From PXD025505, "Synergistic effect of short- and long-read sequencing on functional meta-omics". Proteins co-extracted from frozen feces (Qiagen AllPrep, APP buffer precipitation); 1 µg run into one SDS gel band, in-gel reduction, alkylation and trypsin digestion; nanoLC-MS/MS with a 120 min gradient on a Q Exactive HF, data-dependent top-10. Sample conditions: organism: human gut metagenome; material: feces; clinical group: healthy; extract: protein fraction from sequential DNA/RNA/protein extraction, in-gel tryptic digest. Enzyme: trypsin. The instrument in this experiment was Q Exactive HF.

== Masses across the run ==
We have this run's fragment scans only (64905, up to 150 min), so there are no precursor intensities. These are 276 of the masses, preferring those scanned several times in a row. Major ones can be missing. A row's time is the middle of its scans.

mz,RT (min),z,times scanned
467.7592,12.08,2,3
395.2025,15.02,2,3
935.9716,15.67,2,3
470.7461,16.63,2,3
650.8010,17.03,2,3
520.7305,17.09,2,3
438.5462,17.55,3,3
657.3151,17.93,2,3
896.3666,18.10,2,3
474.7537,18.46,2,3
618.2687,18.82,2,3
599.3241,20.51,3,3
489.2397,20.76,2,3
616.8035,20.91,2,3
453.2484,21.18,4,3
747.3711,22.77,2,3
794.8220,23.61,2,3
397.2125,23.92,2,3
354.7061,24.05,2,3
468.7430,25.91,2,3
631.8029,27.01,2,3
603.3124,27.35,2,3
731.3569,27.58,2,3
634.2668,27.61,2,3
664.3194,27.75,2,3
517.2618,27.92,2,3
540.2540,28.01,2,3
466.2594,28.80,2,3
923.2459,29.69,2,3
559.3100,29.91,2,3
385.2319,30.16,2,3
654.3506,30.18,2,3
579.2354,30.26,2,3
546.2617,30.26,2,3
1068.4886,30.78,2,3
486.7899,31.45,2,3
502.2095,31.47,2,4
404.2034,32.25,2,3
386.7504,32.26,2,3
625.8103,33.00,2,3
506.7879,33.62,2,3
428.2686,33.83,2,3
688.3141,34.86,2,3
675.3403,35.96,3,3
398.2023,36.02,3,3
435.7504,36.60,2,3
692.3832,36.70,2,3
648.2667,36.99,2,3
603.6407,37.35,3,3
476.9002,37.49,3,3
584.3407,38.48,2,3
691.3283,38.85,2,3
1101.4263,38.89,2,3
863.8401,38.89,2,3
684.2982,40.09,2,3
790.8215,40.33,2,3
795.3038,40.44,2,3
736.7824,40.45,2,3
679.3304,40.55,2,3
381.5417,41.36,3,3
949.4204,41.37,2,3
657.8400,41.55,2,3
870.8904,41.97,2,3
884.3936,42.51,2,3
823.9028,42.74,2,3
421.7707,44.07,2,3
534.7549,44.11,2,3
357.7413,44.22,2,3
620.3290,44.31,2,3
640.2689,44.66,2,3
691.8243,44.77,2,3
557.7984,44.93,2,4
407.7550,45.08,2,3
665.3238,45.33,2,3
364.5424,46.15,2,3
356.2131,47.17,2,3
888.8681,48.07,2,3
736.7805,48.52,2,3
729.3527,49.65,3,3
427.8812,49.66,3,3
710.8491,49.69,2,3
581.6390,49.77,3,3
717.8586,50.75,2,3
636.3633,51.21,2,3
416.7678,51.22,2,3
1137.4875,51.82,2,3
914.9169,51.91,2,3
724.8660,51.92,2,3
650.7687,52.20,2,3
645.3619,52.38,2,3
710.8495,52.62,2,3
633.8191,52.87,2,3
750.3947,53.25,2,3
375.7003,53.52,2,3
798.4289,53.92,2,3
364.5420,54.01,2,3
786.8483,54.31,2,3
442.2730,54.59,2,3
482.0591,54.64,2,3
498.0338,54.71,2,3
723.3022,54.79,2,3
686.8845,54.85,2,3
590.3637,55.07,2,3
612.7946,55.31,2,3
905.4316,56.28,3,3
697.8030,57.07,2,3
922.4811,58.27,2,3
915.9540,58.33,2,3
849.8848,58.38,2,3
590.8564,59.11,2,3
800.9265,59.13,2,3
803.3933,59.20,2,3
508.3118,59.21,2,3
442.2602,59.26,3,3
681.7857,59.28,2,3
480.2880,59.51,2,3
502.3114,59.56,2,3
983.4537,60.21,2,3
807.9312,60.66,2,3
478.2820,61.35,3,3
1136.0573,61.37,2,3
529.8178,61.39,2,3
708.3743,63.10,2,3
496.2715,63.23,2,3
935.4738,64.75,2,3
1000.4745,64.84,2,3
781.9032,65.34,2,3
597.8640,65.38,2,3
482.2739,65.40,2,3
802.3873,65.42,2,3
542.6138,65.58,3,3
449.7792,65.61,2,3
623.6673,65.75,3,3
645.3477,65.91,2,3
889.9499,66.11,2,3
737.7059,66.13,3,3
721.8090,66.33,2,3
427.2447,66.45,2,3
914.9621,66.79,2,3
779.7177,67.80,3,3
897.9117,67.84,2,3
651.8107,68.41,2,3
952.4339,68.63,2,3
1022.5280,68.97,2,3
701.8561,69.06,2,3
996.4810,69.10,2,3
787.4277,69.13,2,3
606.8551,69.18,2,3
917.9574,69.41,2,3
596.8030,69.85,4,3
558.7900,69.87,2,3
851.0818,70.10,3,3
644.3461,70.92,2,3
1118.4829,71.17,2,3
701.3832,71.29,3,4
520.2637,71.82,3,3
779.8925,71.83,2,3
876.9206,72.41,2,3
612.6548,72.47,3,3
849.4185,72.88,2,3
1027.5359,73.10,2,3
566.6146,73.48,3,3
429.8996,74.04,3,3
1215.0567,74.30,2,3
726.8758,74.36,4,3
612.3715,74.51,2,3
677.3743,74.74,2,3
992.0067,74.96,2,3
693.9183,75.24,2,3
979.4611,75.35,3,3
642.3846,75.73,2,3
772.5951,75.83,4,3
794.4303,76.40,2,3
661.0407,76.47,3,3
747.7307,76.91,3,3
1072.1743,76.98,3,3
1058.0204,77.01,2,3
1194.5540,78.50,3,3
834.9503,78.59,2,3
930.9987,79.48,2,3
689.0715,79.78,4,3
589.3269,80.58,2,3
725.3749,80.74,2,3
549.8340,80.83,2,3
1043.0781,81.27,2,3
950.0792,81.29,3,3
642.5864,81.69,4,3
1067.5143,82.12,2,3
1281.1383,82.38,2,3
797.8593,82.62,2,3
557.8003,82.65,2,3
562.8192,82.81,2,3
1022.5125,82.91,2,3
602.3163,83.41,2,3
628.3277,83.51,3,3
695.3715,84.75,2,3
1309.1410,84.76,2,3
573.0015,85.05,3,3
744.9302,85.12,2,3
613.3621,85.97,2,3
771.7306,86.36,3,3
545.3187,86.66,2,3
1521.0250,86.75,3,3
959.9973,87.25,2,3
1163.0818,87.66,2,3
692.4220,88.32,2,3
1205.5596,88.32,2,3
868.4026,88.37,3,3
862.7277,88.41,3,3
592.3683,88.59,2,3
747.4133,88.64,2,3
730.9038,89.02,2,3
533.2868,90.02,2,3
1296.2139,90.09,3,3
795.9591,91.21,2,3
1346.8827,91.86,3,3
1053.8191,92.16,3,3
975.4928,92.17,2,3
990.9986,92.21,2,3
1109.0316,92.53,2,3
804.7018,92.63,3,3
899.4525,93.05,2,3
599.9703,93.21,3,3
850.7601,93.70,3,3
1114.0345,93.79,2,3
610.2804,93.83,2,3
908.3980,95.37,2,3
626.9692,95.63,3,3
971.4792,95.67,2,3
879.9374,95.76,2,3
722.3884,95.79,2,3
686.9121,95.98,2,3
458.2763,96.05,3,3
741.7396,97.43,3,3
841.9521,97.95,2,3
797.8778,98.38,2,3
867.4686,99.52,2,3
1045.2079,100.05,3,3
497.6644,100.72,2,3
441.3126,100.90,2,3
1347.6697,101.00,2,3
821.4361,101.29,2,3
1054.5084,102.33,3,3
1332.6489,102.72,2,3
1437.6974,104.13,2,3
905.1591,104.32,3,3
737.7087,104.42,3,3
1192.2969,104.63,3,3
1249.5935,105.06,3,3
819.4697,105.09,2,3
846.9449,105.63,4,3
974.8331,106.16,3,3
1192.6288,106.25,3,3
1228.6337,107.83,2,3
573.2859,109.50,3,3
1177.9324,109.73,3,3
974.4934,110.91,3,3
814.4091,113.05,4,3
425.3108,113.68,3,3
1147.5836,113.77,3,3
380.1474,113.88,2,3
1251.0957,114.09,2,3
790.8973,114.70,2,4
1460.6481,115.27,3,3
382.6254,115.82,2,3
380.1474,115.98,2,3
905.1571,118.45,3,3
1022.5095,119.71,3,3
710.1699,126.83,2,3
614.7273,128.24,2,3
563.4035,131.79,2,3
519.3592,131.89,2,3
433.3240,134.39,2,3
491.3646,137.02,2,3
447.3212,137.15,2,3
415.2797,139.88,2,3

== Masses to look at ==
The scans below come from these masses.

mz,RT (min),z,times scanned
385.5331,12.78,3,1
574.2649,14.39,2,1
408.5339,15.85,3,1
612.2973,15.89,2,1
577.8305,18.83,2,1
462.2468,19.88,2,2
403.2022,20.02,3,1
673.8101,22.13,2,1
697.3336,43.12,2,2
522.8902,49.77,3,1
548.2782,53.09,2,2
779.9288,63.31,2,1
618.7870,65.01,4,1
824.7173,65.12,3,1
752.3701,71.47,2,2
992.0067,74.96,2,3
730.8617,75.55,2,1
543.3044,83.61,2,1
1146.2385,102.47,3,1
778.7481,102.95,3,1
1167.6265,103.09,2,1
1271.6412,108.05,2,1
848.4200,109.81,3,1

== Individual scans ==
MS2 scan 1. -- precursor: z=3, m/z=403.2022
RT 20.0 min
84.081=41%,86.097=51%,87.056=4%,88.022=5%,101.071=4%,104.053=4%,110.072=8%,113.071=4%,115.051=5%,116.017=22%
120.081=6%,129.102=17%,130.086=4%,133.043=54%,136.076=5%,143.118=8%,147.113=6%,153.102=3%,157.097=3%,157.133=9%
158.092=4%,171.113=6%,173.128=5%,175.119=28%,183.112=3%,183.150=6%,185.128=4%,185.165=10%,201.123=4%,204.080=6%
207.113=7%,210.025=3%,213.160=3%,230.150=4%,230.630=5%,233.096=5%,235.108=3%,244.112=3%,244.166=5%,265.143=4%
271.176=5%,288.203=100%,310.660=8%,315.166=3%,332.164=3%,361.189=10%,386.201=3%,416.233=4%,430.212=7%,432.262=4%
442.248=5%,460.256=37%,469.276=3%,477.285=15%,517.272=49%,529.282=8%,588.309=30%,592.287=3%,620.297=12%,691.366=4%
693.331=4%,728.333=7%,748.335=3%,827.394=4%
Ions assigned: 84.081 [imm K-NH3]; 86.097 [imm L/I]; 87.056 [int(GG-CO)]; 104.053 [imm M]; 115.051 [int(GG)]; 133.043 [imm C(cam)]; 158.092 [y1-NH3]; 175.119 [y1]; 230.150 [b2]; 230.630 [b4^2]; 233.096 [int(TM)]; 271.176 [y2-NH3]; 288.203 [y2]; 332.164 [int(TMV)]; 361.189 [b3]; 386.201 [y3-NH3]; 432.262 [a4]; 442.248 [b4-H2O]; 460.256 [b4]; 517.272 [y5]; 588.309 [y6]
Assignment: KTMVC[Carbamidomethyl]AGGDIR
Estimated probability: 0.99

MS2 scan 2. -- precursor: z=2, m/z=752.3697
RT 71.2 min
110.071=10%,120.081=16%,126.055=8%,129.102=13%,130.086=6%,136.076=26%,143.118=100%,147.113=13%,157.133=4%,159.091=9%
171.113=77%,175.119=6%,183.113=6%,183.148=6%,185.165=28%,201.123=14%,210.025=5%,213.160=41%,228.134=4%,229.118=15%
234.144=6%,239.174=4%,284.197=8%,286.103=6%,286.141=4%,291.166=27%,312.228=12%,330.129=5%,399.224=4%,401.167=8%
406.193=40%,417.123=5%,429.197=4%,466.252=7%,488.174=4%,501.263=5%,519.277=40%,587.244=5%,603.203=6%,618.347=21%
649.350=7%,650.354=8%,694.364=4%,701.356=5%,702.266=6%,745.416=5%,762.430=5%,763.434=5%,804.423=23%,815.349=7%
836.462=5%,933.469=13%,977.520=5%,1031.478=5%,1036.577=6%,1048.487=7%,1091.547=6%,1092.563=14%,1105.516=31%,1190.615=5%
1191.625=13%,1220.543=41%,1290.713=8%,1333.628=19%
Ions assigned: 129.102 [y1-H2O]; 130.086 [y1-NH3]; 143.118 [a2]; 147.113 [y1]; 159.091 [imm W]; 171.113 [b2]; 185.165 [int(VL-CO)]; 201.123 [int(LD-CO)]; 213.160 [int(VL)]; 229.118 [int(LD)]; 234.144 [y2]; 284.197 [b3]; 286.141 [int(LDG)]; 291.166 [y3]; 399.224 [b4]; 401.167 [int(LDGD)]; 406.193 [y4]; 417.123 [int(DGDE)]; 488.174 [int(GDEW)]; 501.263 [y5-H2O]; 519.277 [y5]; 618.347 [y6]; 804.423 [y7]; 933.469 [y8]; 1048.487 [y9]; 1105.516 [y10]; 1220.543 [y11]; 1333.628 [y12]
Assignment: AVLDGDEWVLN[Deamidated]GSK
Estimated probability: 0.99

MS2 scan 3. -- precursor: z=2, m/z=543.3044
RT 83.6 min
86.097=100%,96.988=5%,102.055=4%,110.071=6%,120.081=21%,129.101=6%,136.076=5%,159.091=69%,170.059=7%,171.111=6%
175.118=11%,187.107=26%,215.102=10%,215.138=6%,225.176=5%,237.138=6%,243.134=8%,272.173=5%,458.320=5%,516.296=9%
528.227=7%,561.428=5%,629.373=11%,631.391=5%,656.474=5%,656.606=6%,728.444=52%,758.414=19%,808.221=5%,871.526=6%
Ions assigned: 86.097 [imm L/I]; 102.055 [imm E]; 175.118 [y1]; 187.107 [a2]; 215.102 [b2]; 215.138 [int(IE-CO)]; 243.134 [int(IE)]; 272.173 [y2]; 516.296 [y4]; 629.373 [y5]; 758.414 [y6]
Assignment: DVIEILMPR
Estimated probability: 0.99

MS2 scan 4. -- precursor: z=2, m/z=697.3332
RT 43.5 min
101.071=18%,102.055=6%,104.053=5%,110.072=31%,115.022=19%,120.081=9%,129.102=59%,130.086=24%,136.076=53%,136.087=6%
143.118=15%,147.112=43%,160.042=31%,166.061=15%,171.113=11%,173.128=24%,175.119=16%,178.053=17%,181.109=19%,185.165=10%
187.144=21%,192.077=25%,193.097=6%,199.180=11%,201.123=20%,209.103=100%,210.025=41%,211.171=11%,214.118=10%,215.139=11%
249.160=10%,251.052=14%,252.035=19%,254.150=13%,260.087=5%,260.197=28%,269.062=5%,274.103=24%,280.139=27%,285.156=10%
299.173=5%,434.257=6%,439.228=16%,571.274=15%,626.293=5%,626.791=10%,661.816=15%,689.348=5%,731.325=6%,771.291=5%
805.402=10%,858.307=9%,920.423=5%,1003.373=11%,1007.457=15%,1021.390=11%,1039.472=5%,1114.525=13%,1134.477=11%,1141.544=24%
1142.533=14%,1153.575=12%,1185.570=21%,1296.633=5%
Ions assigned: 102.055 [imm E]; 104.053 [imm M]; 110.072 [imm H]; 129.102 [y1-H2O]; 130.086 [y1-NH3]; 136.076 [imm Y]; 147.112 [y1]; 181.109 [a2]; 209.103 [b2]; 260.197 [y2]; 280.139 [b3]; 661.816 [y11^2]; 771.291 [b7]; 1003.373 [b9-H2O]; 1021.390 [b9]; 1114.525 [y9]; 1134.477 [b10]; 1185.570 [y10]
Assignment: AHAC[Carbamidomethyl]EMASYIIK
Estimated probability: 0.99

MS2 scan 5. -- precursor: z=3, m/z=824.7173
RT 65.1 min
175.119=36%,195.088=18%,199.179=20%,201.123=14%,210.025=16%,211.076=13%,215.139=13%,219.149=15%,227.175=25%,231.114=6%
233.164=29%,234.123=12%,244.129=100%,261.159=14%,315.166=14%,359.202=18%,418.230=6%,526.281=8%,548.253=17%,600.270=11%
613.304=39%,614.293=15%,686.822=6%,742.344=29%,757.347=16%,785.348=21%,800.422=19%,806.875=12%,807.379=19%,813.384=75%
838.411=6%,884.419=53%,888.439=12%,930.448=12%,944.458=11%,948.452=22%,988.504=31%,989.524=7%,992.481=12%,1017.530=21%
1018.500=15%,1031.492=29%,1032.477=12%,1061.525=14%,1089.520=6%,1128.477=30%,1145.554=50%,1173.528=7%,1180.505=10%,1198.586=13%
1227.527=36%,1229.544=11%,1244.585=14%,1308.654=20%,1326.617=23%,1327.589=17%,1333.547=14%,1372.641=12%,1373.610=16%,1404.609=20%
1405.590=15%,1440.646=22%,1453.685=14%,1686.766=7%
Ions assigned: 175.119 [y1]; 233.164 [a2]; 261.159 [b2]; 526.281 [y4]; 613.304 [y5]; 614.293 [y11-NH3^2]; 742.344 [y6]; 757.347 [a6]; 785.348 [b6]; 813.384 [y7]; 884.419 [y8]; 1031.492 [y9]; 1032.477 [y18-H2O^2]; 1128.477 [b9]; 1145.554 [y10]; 1227.527 [b10]; 1244.585 [y11]; 1326.617 [b11]; 1440.646 [b12]; 1686.766 [y15]
Assignment: LFEEEHPDMVVNFAAESHVDR isolated at M+1
Estimated probability: 0.99

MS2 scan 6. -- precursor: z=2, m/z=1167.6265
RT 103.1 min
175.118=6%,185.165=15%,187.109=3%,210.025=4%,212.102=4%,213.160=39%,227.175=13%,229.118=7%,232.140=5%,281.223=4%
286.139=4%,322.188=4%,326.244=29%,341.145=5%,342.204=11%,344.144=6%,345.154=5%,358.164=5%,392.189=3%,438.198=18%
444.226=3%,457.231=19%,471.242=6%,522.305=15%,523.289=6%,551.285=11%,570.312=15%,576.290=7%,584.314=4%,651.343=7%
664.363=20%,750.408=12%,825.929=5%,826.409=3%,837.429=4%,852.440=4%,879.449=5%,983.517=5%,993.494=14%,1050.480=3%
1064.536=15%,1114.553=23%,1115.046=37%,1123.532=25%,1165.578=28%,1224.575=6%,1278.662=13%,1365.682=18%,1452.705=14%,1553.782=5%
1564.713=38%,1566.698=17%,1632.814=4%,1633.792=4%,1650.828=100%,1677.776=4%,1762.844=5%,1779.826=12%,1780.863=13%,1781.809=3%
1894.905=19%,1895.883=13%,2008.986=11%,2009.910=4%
Ions assigned: 175.118 [y1]; 185.165 [a2]; 213.160 [b2]; 227.175 [int(LI)]; 229.118 [int(LD)]; 286.139 [int(PTS)]; 322.188 [y2]; 326.244 [b3]; 342.204 [int(ILD)]; 471.242 [int(ILDE)]; 522.305 [y4]; 651.343 [y5]; 750.408 [y6]; 825.929 [y15^2]; 879.449 [y7]; 993.494 [y8]; 1064.536 [y9]; 1165.578 [y10]; 1278.662 [y11]; 1365.682 [y12]; 1452.705 [y13]; 1553.782 [y14]; 1632.814 [y15-H2O]; 1633.792 [y15-NH3]; 1650.828 [y15]; 1762.844 [y16-NH3]; 1894.905 [y17]
Assignment: VLILDEPTSSLTANEVESLFR isolated at M+1
Estimated probability: 0.99

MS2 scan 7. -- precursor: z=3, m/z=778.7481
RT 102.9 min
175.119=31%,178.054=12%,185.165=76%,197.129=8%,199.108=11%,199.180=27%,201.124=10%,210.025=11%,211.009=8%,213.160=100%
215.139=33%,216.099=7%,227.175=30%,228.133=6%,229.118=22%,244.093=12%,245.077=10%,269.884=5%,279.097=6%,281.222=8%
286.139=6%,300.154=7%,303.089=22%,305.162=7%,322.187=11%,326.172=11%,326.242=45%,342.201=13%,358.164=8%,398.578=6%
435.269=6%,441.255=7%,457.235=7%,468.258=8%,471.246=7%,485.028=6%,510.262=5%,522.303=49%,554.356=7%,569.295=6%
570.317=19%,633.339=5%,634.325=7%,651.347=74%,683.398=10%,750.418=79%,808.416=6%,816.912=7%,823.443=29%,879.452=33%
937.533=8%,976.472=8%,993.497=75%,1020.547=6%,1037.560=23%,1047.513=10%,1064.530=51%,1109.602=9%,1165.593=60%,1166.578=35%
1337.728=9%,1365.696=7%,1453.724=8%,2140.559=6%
Ions assigned: 175.119 [y1]; 185.165 [a2]; 197.129 [int(LT-H2O)]; 199.108 [int(PT)]; 199.180 [int(LI-CO)]; 201.124 [int(SL)]; 213.160 [b2]; 215.139 [int(LT)]; 216.099 [int(NE-CO)]; 227.175 [int(LI)]; 229.118 [int(LD)]; 244.093 [int(NE)]; 245.077 [int(DE)]; 286.139 [int(PTS)]; 305.162 [y2-NH3]; 322.187 [y2]; 326.172 [y5^2]; 326.242 [b3]; 342.201 [int(ILD)]; 435.269 [y3]; 471.246 [int(ILDE)]; 522.303 [y4]; 554.356 [b5]; 633.339 [y5-H2O]; 634.325 [y5-NH3]; 651.347 [y5]; 683.398 [b6]; 750.418 [y6]; 816.912 [y15-H2O^2]; 879.452 [y7]; 976.472 [y8-NH3]; 993.497 [y8]; 1037.560 [b10-H2O]; 1047.513 [y9-NH3]; 1064.530 [y9]; 1165.593 [y10]; 1365.696 [y12]
Assignment: VLILDEPTSSLTANEVESLFR isolated at M+1
Estimated probability: 0.99

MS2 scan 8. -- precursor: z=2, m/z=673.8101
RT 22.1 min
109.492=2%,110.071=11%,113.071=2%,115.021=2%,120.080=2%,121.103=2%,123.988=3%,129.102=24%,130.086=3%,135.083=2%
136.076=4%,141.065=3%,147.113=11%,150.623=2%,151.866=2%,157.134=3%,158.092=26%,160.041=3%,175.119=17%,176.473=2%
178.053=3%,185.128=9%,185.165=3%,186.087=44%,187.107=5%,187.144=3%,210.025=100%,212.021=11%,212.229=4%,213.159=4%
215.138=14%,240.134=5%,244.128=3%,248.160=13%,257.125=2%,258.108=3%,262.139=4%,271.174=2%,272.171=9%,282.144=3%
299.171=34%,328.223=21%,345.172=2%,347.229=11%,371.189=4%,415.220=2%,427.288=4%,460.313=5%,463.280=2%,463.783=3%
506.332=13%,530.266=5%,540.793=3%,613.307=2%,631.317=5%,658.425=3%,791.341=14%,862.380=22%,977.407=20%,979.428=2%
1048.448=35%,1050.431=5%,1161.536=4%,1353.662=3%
Ions assigned: 157.134 [int(AI-CO)]; 158.092 [a2]; 175.119 [y1]; 185.128 [int(AI)]; 186.087 [b2]; 258.108 [int(ADA)]; 271.174 [a3]; 272.171 [y2]; 282.144 [b3-NH3]; 299.171 [b3]; 371.189 [int(AIAD)]; 530.266 [y5]; 613.307 [y6-H2O]; 631.317 [y6]; 791.341 [y7]; 862.380 [y8]; 977.407 [y9]; 1048.448 [y10]; 1161.536 [y11]
Assignment: NAIADAC[Carbamidomethyl]TGSNPR
Estimated probability: 0.99

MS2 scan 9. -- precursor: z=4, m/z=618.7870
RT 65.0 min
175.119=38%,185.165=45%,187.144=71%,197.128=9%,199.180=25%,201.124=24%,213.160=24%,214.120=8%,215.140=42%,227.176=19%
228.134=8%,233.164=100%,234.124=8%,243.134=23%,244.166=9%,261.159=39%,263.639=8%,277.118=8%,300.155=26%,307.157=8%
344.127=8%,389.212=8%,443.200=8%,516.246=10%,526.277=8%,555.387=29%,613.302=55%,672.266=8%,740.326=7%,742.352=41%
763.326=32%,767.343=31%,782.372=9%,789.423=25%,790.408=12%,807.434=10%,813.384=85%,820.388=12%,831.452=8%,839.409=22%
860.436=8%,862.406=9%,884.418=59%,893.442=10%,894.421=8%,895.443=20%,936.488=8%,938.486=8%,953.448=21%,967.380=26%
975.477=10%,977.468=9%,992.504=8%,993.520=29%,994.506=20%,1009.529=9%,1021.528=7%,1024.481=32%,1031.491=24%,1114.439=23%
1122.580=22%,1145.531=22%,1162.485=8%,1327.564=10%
Ions assigned: 175.119 [y1]; 233.164 [a2]; 261.159 [b2]; 263.639 [y4^2]; 307.157 [y5^2]; 344.127 [int(PDM)]; 389.212 [y3]; 516.246 [y9^2]; 526.277 [y4]; 613.302 [y5]; 742.352 [y6]; 767.343 [b6-H2O]; 813.384 [y7]; 884.418 [y8]; 1031.491 [y9]; 1145.531 [y10]
Assignment: LFEEEHPDMVVNFAAESHVDR isolated at M+1
Estimated probability: 0.98

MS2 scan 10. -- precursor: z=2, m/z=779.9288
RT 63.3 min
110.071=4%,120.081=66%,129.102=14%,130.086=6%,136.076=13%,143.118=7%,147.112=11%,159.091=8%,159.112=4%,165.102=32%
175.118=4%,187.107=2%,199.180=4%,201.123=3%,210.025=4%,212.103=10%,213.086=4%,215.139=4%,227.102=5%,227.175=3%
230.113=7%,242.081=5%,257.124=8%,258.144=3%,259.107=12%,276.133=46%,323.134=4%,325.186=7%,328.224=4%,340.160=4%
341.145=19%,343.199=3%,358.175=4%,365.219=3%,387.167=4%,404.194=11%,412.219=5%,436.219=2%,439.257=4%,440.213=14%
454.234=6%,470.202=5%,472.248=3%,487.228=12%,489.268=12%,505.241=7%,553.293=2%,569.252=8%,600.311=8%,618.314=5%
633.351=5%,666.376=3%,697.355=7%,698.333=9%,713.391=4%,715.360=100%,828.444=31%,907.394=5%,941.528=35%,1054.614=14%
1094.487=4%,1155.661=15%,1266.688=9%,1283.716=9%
Ions assigned: 120.081 [imm F]; 129.102 [y1-H2O]; 130.086 [y1-NH3]; 147.112 [y1]; 199.180 [int(IL-CO)]; 212.103 [int(QT-H2O)]; 215.139 [int(TI)]; 227.102 [int(PE)]; 227.175 [int(IL)]; 230.113 [int(QT)]; 257.124 [int(QQ)]; 258.144 [y2-H2O]; 259.107 [b2-NH3]; 276.133 [b2]; 323.134 [int(PEN-H2O)]; 325.186 [int(QTI-H2O)]; 328.224 [int(TIL)]; 341.145 [int(PEN)]; 343.199 [int(QTI)]; 387.167 [b3-NH3]; 404.194 [b3]; 440.213 [int(PENV)]; 472.248 [y4-NH3]; 487.228 [b4-H2O]; 489.268 [y4]; 505.241 [b4]; 569.252 [int(PENVE)]; 600.311 [b5-H2O]; 618.314 [b5]; 633.351 [y11-H2O^2]; 697.355 [y6-H2O]; 698.333 [y6-NH3]; 713.391 [b6-H2O]; 715.360 [y6]; 828.444 [y7]; 941.528 [b8]; 1054.614 [y9]; 1155.661 [y10]; 1266.688 [b11-NH3]; 1283.716 [b11]
Assignment: FQQTILLPENVEK
Estimated probability: 0.99

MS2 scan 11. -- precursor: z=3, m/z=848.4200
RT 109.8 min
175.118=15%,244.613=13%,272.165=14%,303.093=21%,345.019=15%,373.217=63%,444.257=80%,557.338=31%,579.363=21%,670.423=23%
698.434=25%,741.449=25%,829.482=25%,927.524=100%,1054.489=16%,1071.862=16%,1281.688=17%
Ions assigned: 175.118 [y1]; 373.217 [y3]; 444.257 [y4]; 557.338 [y5]; 670.423 [y6]; 927.524 [y9]
Assignment: ESLDTYYEELGTTLGEALLAPTR isolated at M+1
Estimated probability: 0.90

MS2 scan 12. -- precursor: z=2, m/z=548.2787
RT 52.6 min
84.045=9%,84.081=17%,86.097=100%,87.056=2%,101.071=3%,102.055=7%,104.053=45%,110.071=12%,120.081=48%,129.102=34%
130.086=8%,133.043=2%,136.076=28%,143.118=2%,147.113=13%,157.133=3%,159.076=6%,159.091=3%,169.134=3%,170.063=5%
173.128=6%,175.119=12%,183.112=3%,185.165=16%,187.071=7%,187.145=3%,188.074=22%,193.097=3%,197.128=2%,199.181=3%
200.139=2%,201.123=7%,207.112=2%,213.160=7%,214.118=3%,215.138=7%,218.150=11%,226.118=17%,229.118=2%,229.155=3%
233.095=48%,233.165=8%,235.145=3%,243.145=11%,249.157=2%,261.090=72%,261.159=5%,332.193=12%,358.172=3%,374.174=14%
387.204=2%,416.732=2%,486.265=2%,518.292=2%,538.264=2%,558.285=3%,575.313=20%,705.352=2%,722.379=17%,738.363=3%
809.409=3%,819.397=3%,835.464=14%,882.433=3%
Ions assigned: 84.045 [imm E-H2O]; 84.081 [imm K-NH3]; 86.097 [imm L/I]; 87.056 [imm N]; 102.055 [imm E]; 104.053 [imm M]; 120.081 [imm F]; 200.139 [y2-H2O]; 201.123 [y2-NH3]; 214.118 [int(VN)]; 218.150 [y2]; 233.095 [a2]; 233.165 [int(LF-CO)]; 243.145 [int(NK)]; 261.090 [b2]; 261.159 [int(LF)]; 332.193 [y3]; 358.172 [int(GSVN)]; 374.174 [b3]; 518.292 [y5]; 558.285 [y6-NH3]; 575.313 [y6]; 705.352 [y7-NH3]; 722.379 [y7]; 835.464 [y8]
Assignment: MELFGSVNKA
Estimated probability: 0.99

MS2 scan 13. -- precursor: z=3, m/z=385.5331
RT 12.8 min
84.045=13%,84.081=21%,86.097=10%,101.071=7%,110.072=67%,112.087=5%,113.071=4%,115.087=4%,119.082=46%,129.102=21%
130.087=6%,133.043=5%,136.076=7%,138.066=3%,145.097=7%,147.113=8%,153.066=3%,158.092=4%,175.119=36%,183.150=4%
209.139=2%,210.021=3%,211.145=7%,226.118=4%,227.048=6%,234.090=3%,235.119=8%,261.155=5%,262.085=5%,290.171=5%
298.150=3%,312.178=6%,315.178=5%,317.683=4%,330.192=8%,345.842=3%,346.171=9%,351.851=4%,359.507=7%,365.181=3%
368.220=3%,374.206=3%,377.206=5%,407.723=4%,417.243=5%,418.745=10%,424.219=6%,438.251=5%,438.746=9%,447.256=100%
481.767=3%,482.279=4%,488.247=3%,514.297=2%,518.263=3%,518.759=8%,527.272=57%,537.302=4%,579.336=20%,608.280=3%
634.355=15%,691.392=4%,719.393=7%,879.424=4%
Ions assigned: 86.097 [imm L/I]; 110.072 [imm H]; 112.087 [imm R-NH3]; 133.043 [imm C(cam)]; 158.092 [y1-NH3]; 175.119 [y1]; 234.090 [a2]; 262.085 [b2]; 290.171 [y5^2]; 312.178 [y2]; 315.178 [int(GTR)]; 351.851 [y9^3]; 368.220 [y6^2]; 418.745 [y7^2]; 438.251 [y8-H2O^2]; 438.746 [y8-NH3^2]; 447.256 [y8^2]; 482.279 [y4]; 518.263 [y9-H2O^2]; 518.759 [y9-NH3^2]; 527.272 [y9^2]; 579.336 [y5]
Assignment: TC[Carbamidomethyl]GTRPGLHR
Estimated probability: 0.99

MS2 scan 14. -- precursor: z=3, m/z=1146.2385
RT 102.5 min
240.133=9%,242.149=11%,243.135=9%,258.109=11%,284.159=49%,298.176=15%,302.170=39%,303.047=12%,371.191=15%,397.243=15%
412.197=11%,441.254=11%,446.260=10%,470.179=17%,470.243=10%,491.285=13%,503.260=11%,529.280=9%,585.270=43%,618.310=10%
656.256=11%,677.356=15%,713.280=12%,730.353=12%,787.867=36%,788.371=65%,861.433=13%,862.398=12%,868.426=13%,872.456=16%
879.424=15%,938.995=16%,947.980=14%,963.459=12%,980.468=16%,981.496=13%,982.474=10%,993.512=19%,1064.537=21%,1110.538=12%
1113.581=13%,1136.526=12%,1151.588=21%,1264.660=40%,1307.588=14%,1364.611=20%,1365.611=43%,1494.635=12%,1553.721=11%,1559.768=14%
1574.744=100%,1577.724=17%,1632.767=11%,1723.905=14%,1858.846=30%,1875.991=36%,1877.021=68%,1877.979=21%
Ions assigned: 242.149 [b2]; 284.159 [int(PSV)]; 371.191 [b3]; 397.243 [int(SVPI)]; 470.243 [int(IPQM)]; 503.260 [y4]; 585.270 [int(PQMID)]; 730.353 [y13-H2O^2]; 787.867 [y14^2]; 788.371 [y14^2 isotope]; 861.433 [b7-H2O]; 862.398 [b7-NH3]; 879.424 [b7]; 963.459 [y8-NH3]; 980.468 [y8]; 1307.588 [y11]; 1364.611 [y12]; 1365.611 [y12 isotope]; 1559.768 [b13-NH3]; 1574.744 [y14]
Assignment: IQEIMYTIPQMIDPSVPIGPDDTYNVEAQR isolated at M+3
Estimated probability: 0.80
Runners-up: IQEIMYTIPQ[Deamidated]MIDPSVPIGPDDTYNVEAQR isolated at M+2, probability 0.05
The 1 Da shift has two readings: isotope or deamidation.

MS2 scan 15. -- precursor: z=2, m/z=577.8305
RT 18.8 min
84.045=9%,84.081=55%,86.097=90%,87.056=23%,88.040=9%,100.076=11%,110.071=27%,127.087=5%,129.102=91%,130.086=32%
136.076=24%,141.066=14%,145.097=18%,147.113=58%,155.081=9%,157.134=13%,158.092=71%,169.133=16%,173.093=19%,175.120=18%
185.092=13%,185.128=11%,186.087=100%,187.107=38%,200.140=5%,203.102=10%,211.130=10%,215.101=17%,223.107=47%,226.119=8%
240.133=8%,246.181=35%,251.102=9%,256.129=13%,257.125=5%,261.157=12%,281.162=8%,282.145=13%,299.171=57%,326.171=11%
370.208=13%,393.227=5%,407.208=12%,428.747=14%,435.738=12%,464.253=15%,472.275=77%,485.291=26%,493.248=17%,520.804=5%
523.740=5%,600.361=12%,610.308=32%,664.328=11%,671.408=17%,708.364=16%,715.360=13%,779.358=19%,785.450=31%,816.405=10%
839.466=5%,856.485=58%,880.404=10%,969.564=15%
Ions assigned: 84.045 [imm E-H2O]; 84.081 [imm K-NH3]; 86.097 [imm L/I]; 87.056 [a1]; 129.102 [y1-H2O]; 130.086 [y1-NH3]; 147.113 [y1]; 157.134 [int(AL-CO)]; 158.092 [a2]; 185.128 [int(AL)]; 186.087 [b2]; 200.140 [int(AK)]; 246.181 [y2]; 257.125 [int(ANA)]; 281.162 [b3-H2O]; 282.145 [b3-NH3]; 299.171 [b3]; 326.171 [int(PEV)]; 370.208 [b4]; 393.227 [y7^2]; 428.747 [y8^2]; 472.275 [y4]; 485.291 [y9^2]; 520.804 [y10^2]; 671.408 [y6]; 785.450 [y7]; 839.466 [y8-NH3]; 856.485 [y8]; 969.564 [y9]
Assignment: NALANAKPEVK
Estimated probability: 0.99

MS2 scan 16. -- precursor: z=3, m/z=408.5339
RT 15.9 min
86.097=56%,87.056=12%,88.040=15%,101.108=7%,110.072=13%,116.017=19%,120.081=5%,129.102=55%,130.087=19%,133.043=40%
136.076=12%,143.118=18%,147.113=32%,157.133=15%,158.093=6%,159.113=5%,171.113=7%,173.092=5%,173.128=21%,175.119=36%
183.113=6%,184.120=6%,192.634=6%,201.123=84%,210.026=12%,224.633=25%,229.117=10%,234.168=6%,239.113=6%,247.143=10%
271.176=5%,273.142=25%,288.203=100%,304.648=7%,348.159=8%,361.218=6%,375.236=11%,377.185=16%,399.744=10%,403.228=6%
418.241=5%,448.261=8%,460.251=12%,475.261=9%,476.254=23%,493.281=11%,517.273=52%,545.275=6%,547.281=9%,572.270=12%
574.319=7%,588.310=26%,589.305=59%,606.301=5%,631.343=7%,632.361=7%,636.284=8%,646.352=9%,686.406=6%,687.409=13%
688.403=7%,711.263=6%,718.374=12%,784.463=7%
Relative to scan 1, this peptide measures about 16.00 Da heavier. The peaks in common include scan 1's y1, y2, y5 and y6. Moved by the same mass: scan 1's b3 to 377.185, b4 to 476.254.
Ions assigned: 86.097 [imm L/I]; 88.040 [imm D]; 101.108 [a1]; 133.043 [imm C(cam)]; 158.093 [y1-NH3]; 175.119 [y1]; 271.176 [y2-NH3]; 288.203 [y2]; 348.159 [int(TM[Oxidation]V)]; 377.185 [b3]; 403.228 [y3]; 448.261 [a4]; 460.251 [y4]; 476.254 [b4]; 517.273 [y5]; 588.310 [y6]; 636.284 [b5]
Assignment: KTM[Oxidation]VC[Carbamidomethyl]AGGDIR
Estimated probability: 0.99

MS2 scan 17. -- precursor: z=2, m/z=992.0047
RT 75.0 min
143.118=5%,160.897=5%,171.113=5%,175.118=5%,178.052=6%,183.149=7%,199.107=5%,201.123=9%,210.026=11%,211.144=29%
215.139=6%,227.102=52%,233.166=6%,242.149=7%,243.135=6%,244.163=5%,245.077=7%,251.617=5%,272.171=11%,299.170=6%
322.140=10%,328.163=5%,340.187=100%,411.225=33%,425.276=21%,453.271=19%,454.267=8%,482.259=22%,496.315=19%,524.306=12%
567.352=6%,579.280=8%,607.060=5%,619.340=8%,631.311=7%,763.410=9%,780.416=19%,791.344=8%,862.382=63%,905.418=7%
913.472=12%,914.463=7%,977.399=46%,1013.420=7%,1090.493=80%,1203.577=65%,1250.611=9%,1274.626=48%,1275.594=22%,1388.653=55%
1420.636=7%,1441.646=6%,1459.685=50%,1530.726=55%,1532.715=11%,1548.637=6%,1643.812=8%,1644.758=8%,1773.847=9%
Ions assigned: 175.118 [y1]; 183.149 [a2]; 199.107 [int(PE-CO)]; 211.144 [b2]; 215.139 [int(EI-CO)]; 227.102 [int(PE)]; 243.135 [int(EI)]; 272.171 [y2]; 299.170 [int(NAI)]; 328.163 [int(AANA)]; 340.187 [b3]; 411.225 [int(PEIA)]; 425.276 [a4]; 453.271 [b4]; 482.259 [int(PEIAA)]; 496.315 [a5]; 524.306 [b5]; 631.311 [y6]; 780.416 [b8]; 791.344 [y7]; 862.382 [y8]; 977.399 [y9]; 1090.493 [y10]; 1203.577 [y11]; 1274.626 [y12]; 1388.653 [y13]; 1459.685 [y14]; 1530.726 [y15]; 1643.812 [y16]
Assignment: LPEIAANAILDAC[Carbamidomethyl]TGSNPR
Estimated probability: 0.99

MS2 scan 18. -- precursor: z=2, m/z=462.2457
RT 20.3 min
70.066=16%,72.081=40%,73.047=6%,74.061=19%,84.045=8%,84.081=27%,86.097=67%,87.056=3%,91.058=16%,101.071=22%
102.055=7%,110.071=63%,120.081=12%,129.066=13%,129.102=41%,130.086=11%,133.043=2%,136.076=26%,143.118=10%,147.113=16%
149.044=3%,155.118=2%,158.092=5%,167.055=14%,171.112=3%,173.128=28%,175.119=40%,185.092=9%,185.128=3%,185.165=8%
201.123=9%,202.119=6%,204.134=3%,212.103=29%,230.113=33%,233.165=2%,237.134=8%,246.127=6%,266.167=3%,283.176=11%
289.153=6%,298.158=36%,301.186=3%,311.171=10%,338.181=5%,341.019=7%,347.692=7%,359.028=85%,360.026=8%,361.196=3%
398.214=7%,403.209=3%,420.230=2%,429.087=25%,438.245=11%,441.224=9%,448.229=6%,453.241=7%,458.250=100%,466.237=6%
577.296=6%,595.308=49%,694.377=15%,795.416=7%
Ions assigned: 70.066 [imm P]; 72.081 [imm V]; 74.061 [imm T]; 101.071 [a2]; 110.071 [imm H]; 129.066 [b2]; 158.092 [y1-NH3]; 173.128 [int(TV-CO)]; 175.119 [y1]; 201.123 [int(TV)]; 202.119 [a3]; 212.103 [b3-H2O]; 230.113 [b3]; 237.134 [int(VH)]; 298.158 [y4^2]; 311.171 [b4-H2O]; 338.181 [int(TVH)]; 347.692 [y5^2]; 361.196 [y2]; 398.214 [y6^2]; 438.245 [a5]; 441.224 [y3-NH3]; 448.229 [b5-H2O]; 453.241 [parent-H2O^2]; 458.250 [y3]; 466.237 [b5]; 577.296 [y4-H2O]; 595.308 [y4]; 694.377 [y5]
Assignment: GATVHPWR
Estimated probability: 0.99

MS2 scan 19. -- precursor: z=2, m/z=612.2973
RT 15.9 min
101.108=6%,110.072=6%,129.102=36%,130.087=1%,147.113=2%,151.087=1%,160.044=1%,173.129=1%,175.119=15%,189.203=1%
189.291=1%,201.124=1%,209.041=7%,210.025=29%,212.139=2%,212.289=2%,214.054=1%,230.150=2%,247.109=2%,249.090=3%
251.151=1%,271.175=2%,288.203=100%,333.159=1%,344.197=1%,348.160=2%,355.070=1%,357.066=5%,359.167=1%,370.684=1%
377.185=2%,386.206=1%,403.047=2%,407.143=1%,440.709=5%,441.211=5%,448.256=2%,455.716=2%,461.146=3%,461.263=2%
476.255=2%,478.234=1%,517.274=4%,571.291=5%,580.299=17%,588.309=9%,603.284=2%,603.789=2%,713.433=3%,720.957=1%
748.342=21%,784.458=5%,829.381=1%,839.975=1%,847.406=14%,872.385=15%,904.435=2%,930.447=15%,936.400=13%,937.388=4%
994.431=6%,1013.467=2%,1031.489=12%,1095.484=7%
Same neutral mass as scan 16, in a different charge state and at about the same time. The peaks in common include scan 16's b3, b4, y1, y2, y5 and y6.
Ions assigned: 101.108 [a1]; 175.119 [y1]; 212.139 [b2-H2O]; 230.150 [b2]; 247.109 [int(M[Oxidation]V)]; 249.090 [int(TM[Oxidation])]; 271.175 [y2-NH3]; 288.203 [y2]; 348.160 [int(TM[Oxidation]V)]; 377.185 [b3]; 386.206 [y3-NH3]; 407.143 [int(M[Oxidation]VC[Carbamidomethyl])]; 448.256 [a4]; 476.255 [b4]; 517.274 [y5]; 571.291 [y6-NH3]; 580.299 [parent-CH4SO^2]; 588.309 [y6]; 603.284 [parent-H2O^2]; 603.789 [parent-NH3^2]; 748.342 [y7]; 847.406 [y8]; 930.447 [y9-CH4SO]; 936.400 [b9]; 994.431 [y9]; 1031.489 [y10-CH4SO]; 1095.484 [y10]
Assignment: KTM[Oxidation]VC[Carbamidomethyl]AGGDIR
Estimated probability: 0.99

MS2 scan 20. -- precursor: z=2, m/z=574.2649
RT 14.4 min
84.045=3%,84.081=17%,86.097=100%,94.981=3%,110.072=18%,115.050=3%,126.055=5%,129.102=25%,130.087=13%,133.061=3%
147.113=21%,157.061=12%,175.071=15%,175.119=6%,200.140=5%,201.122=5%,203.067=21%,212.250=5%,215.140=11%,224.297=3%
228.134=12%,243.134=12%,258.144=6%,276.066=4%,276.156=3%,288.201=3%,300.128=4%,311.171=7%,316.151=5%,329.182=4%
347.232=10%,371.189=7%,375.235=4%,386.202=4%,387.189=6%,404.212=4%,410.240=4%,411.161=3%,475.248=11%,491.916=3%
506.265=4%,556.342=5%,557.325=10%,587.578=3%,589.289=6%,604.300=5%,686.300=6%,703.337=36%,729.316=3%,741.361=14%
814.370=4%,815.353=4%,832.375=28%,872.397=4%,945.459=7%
Ions assigned: 84.045 [imm E-H2O]; 84.081 [imm K-NH3]; 86.097 [imm L/I]; 129.102 [y1-H2O]; 130.087 [y1-NH3]; 147.113 [y1]; 175.071 [a2]; 203.067 [b2]; 215.140 [int(LE-CO)]; 243.134 [int(LE)]; 258.144 [y2-H2O]; 276.156 [y2]; 300.128 [int(NNA)]; 316.151 [b3]; 386.202 [y3-H2O]; 387.189 [y3-NH3]; 404.212 [y3]; 475.248 [y4]; 589.289 [y5]; 686.300 [y6-NH3]; 703.337 [y6]; 814.370 [y7-H2O]; 815.353 [y7-NH3]; 832.375 [y7]; 945.459 [y8]
Assignment: SDLENNAQEK
Estimated probability: 0.99

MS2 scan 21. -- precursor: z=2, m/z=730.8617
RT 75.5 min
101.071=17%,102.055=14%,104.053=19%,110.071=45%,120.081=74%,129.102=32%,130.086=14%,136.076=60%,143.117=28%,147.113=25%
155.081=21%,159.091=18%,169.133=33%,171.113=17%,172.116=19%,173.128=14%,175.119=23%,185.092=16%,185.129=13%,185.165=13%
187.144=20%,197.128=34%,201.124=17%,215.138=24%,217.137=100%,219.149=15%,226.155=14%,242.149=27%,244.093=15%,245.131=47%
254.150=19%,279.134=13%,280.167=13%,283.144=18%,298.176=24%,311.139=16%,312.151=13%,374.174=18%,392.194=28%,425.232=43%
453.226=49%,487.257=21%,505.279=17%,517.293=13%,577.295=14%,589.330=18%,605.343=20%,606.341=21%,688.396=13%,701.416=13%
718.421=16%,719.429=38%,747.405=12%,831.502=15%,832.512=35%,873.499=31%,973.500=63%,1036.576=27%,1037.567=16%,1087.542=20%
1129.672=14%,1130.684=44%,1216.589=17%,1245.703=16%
Ions assigned: 102.055 [imm E]; 104.053 [imm M]; 129.102 [y1-H2O]; 130.086 [y1-NH3]; 147.113 [y1]; 217.137 [a2]; 245.131 [b2]; 374.174 [b3]; 392.194 [y4]; 487.257 [y9^2]; 505.279 [y5]; 747.405 [y7]; 973.500 [y9]; 1087.542 [y10]; 1216.589 [y11]
Assignment: MLENPEELIGGMK
Estimated probability: 0.99

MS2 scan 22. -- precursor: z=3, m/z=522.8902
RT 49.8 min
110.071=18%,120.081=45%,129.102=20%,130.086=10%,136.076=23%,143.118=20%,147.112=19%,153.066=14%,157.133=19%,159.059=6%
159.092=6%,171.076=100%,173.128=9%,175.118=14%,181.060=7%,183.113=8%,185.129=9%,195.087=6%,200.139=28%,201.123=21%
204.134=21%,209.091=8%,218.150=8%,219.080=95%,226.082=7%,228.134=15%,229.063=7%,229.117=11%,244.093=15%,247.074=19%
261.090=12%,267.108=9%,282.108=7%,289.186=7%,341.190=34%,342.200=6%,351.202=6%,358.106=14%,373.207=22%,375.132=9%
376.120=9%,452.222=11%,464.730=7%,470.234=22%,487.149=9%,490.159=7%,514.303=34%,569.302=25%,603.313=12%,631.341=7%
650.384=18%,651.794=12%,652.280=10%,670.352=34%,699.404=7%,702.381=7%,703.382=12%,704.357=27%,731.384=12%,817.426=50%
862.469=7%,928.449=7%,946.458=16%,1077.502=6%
Ions assigned: 110.071 [imm H]; 120.081 [imm F]; 129.102 [y1-H2O]; 130.086 [y1-NH3]; 147.112 [y1]; 173.128 [int(TV-CO)]; 183.113 [int(TV-H2O)]; 195.087 [int(HG)]; 201.123 [int(TV)]; 204.134 [y2]; 219.080 [a2]; 229.063 [b2-H2O]; 229.117 [int(VE)]; 244.093 [int(QD)]; 247.074 [b2]; 261.090 [int(ME)]; 267.108 [int(EH)]; 341.190 [y3]; 358.106 [b3-NH3]; 375.132 [b3]; 376.120 [int(DME)]; 452.222 [y4-H2O]; 464.730 [y8-H2O^2]; 470.234 [y4]; 490.159 [b4]; 569.302 [y5]; 651.794 [y11-H2O^2]; 652.280 [y11-NH3^2]; 670.352 [y6]; 817.426 [y7]; 928.449 [y8-H2O]; 946.458 [y8]; 1077.502 [y9]
Assignment: DMQDMEFTVEHGK
Estimated probability: 0.99

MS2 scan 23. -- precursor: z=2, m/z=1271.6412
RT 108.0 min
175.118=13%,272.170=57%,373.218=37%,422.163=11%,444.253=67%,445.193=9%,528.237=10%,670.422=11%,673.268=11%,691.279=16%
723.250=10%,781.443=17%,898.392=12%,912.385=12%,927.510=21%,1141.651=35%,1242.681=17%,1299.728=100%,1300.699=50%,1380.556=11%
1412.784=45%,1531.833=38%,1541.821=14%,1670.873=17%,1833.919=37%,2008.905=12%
Ions assigned: 175.118 [y1]; 373.218 [y3]; 444.253 [y4]; 445.193 [b4]; 528.237 [b5-H2O]; 670.422 [y6]; 691.279 [b6-H2O]; 927.510 [y9]; 1141.651 [y11]; 1242.681 [y12]; 1299.728 [y13]; 1412.784 [y14]; 1541.821 [y15]; 1670.873 [y16]; 1833.919 [y17]
Assignment: ESLDTYYEELGTTLGEALLAPTR
Estimated probability: 0.90

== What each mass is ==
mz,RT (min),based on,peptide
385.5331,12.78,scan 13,TC[Carbamidomethyl]GTRPGLHR
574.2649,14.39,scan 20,SDLENNAQEK
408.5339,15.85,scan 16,KTM[Oxidation]VC[Carbamidomethyl]AGGDIR
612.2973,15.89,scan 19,KTM[Oxidation]VC[Carbamidomethyl]AGGDIR
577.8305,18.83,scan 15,NALANAKPEVK
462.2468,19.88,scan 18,GATVHPWR
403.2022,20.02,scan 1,KTMVC[Carbamidomethyl]AGGDIR
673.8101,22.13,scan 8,NAIADAC[Carbamidomethyl]TGSNPR
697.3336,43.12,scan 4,AHAC[Carbamidomethyl]EMASYIIK
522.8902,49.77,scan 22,DMQDMEFTVEHGK
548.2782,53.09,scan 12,MELFGSVNKA
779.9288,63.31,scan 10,FQQTILLPENVEK
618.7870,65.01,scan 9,LFEEEHPDMVVNFAAESHVDR isolated at M+1
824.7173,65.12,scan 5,LFEEEHPDMVVNFAAESHVDR isolated at M+1
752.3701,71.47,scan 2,AVLDGDEWVLN[Deamidated]GSK
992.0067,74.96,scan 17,LPEIAANAILDAC[Carbamidomethyl]TGSNPR
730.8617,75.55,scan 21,MLENPEELIGGMK
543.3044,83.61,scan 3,DVIEILMPR
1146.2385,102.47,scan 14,IQEIMYTIPQMIDPSVPIGPDDTYNVEAQR isolated at M+3 (uncertain)
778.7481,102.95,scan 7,VLILDEPTSSLTANEVESLFR isolated at M+1
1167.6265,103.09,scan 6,VLILDEPTSSLTANEVESLFR isolated at M+1
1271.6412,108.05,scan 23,ESLDTYYEELGTTLGEALLAPTR
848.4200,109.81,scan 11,ESLDTYYEELGTTLGEALLAPTR isolated at M+1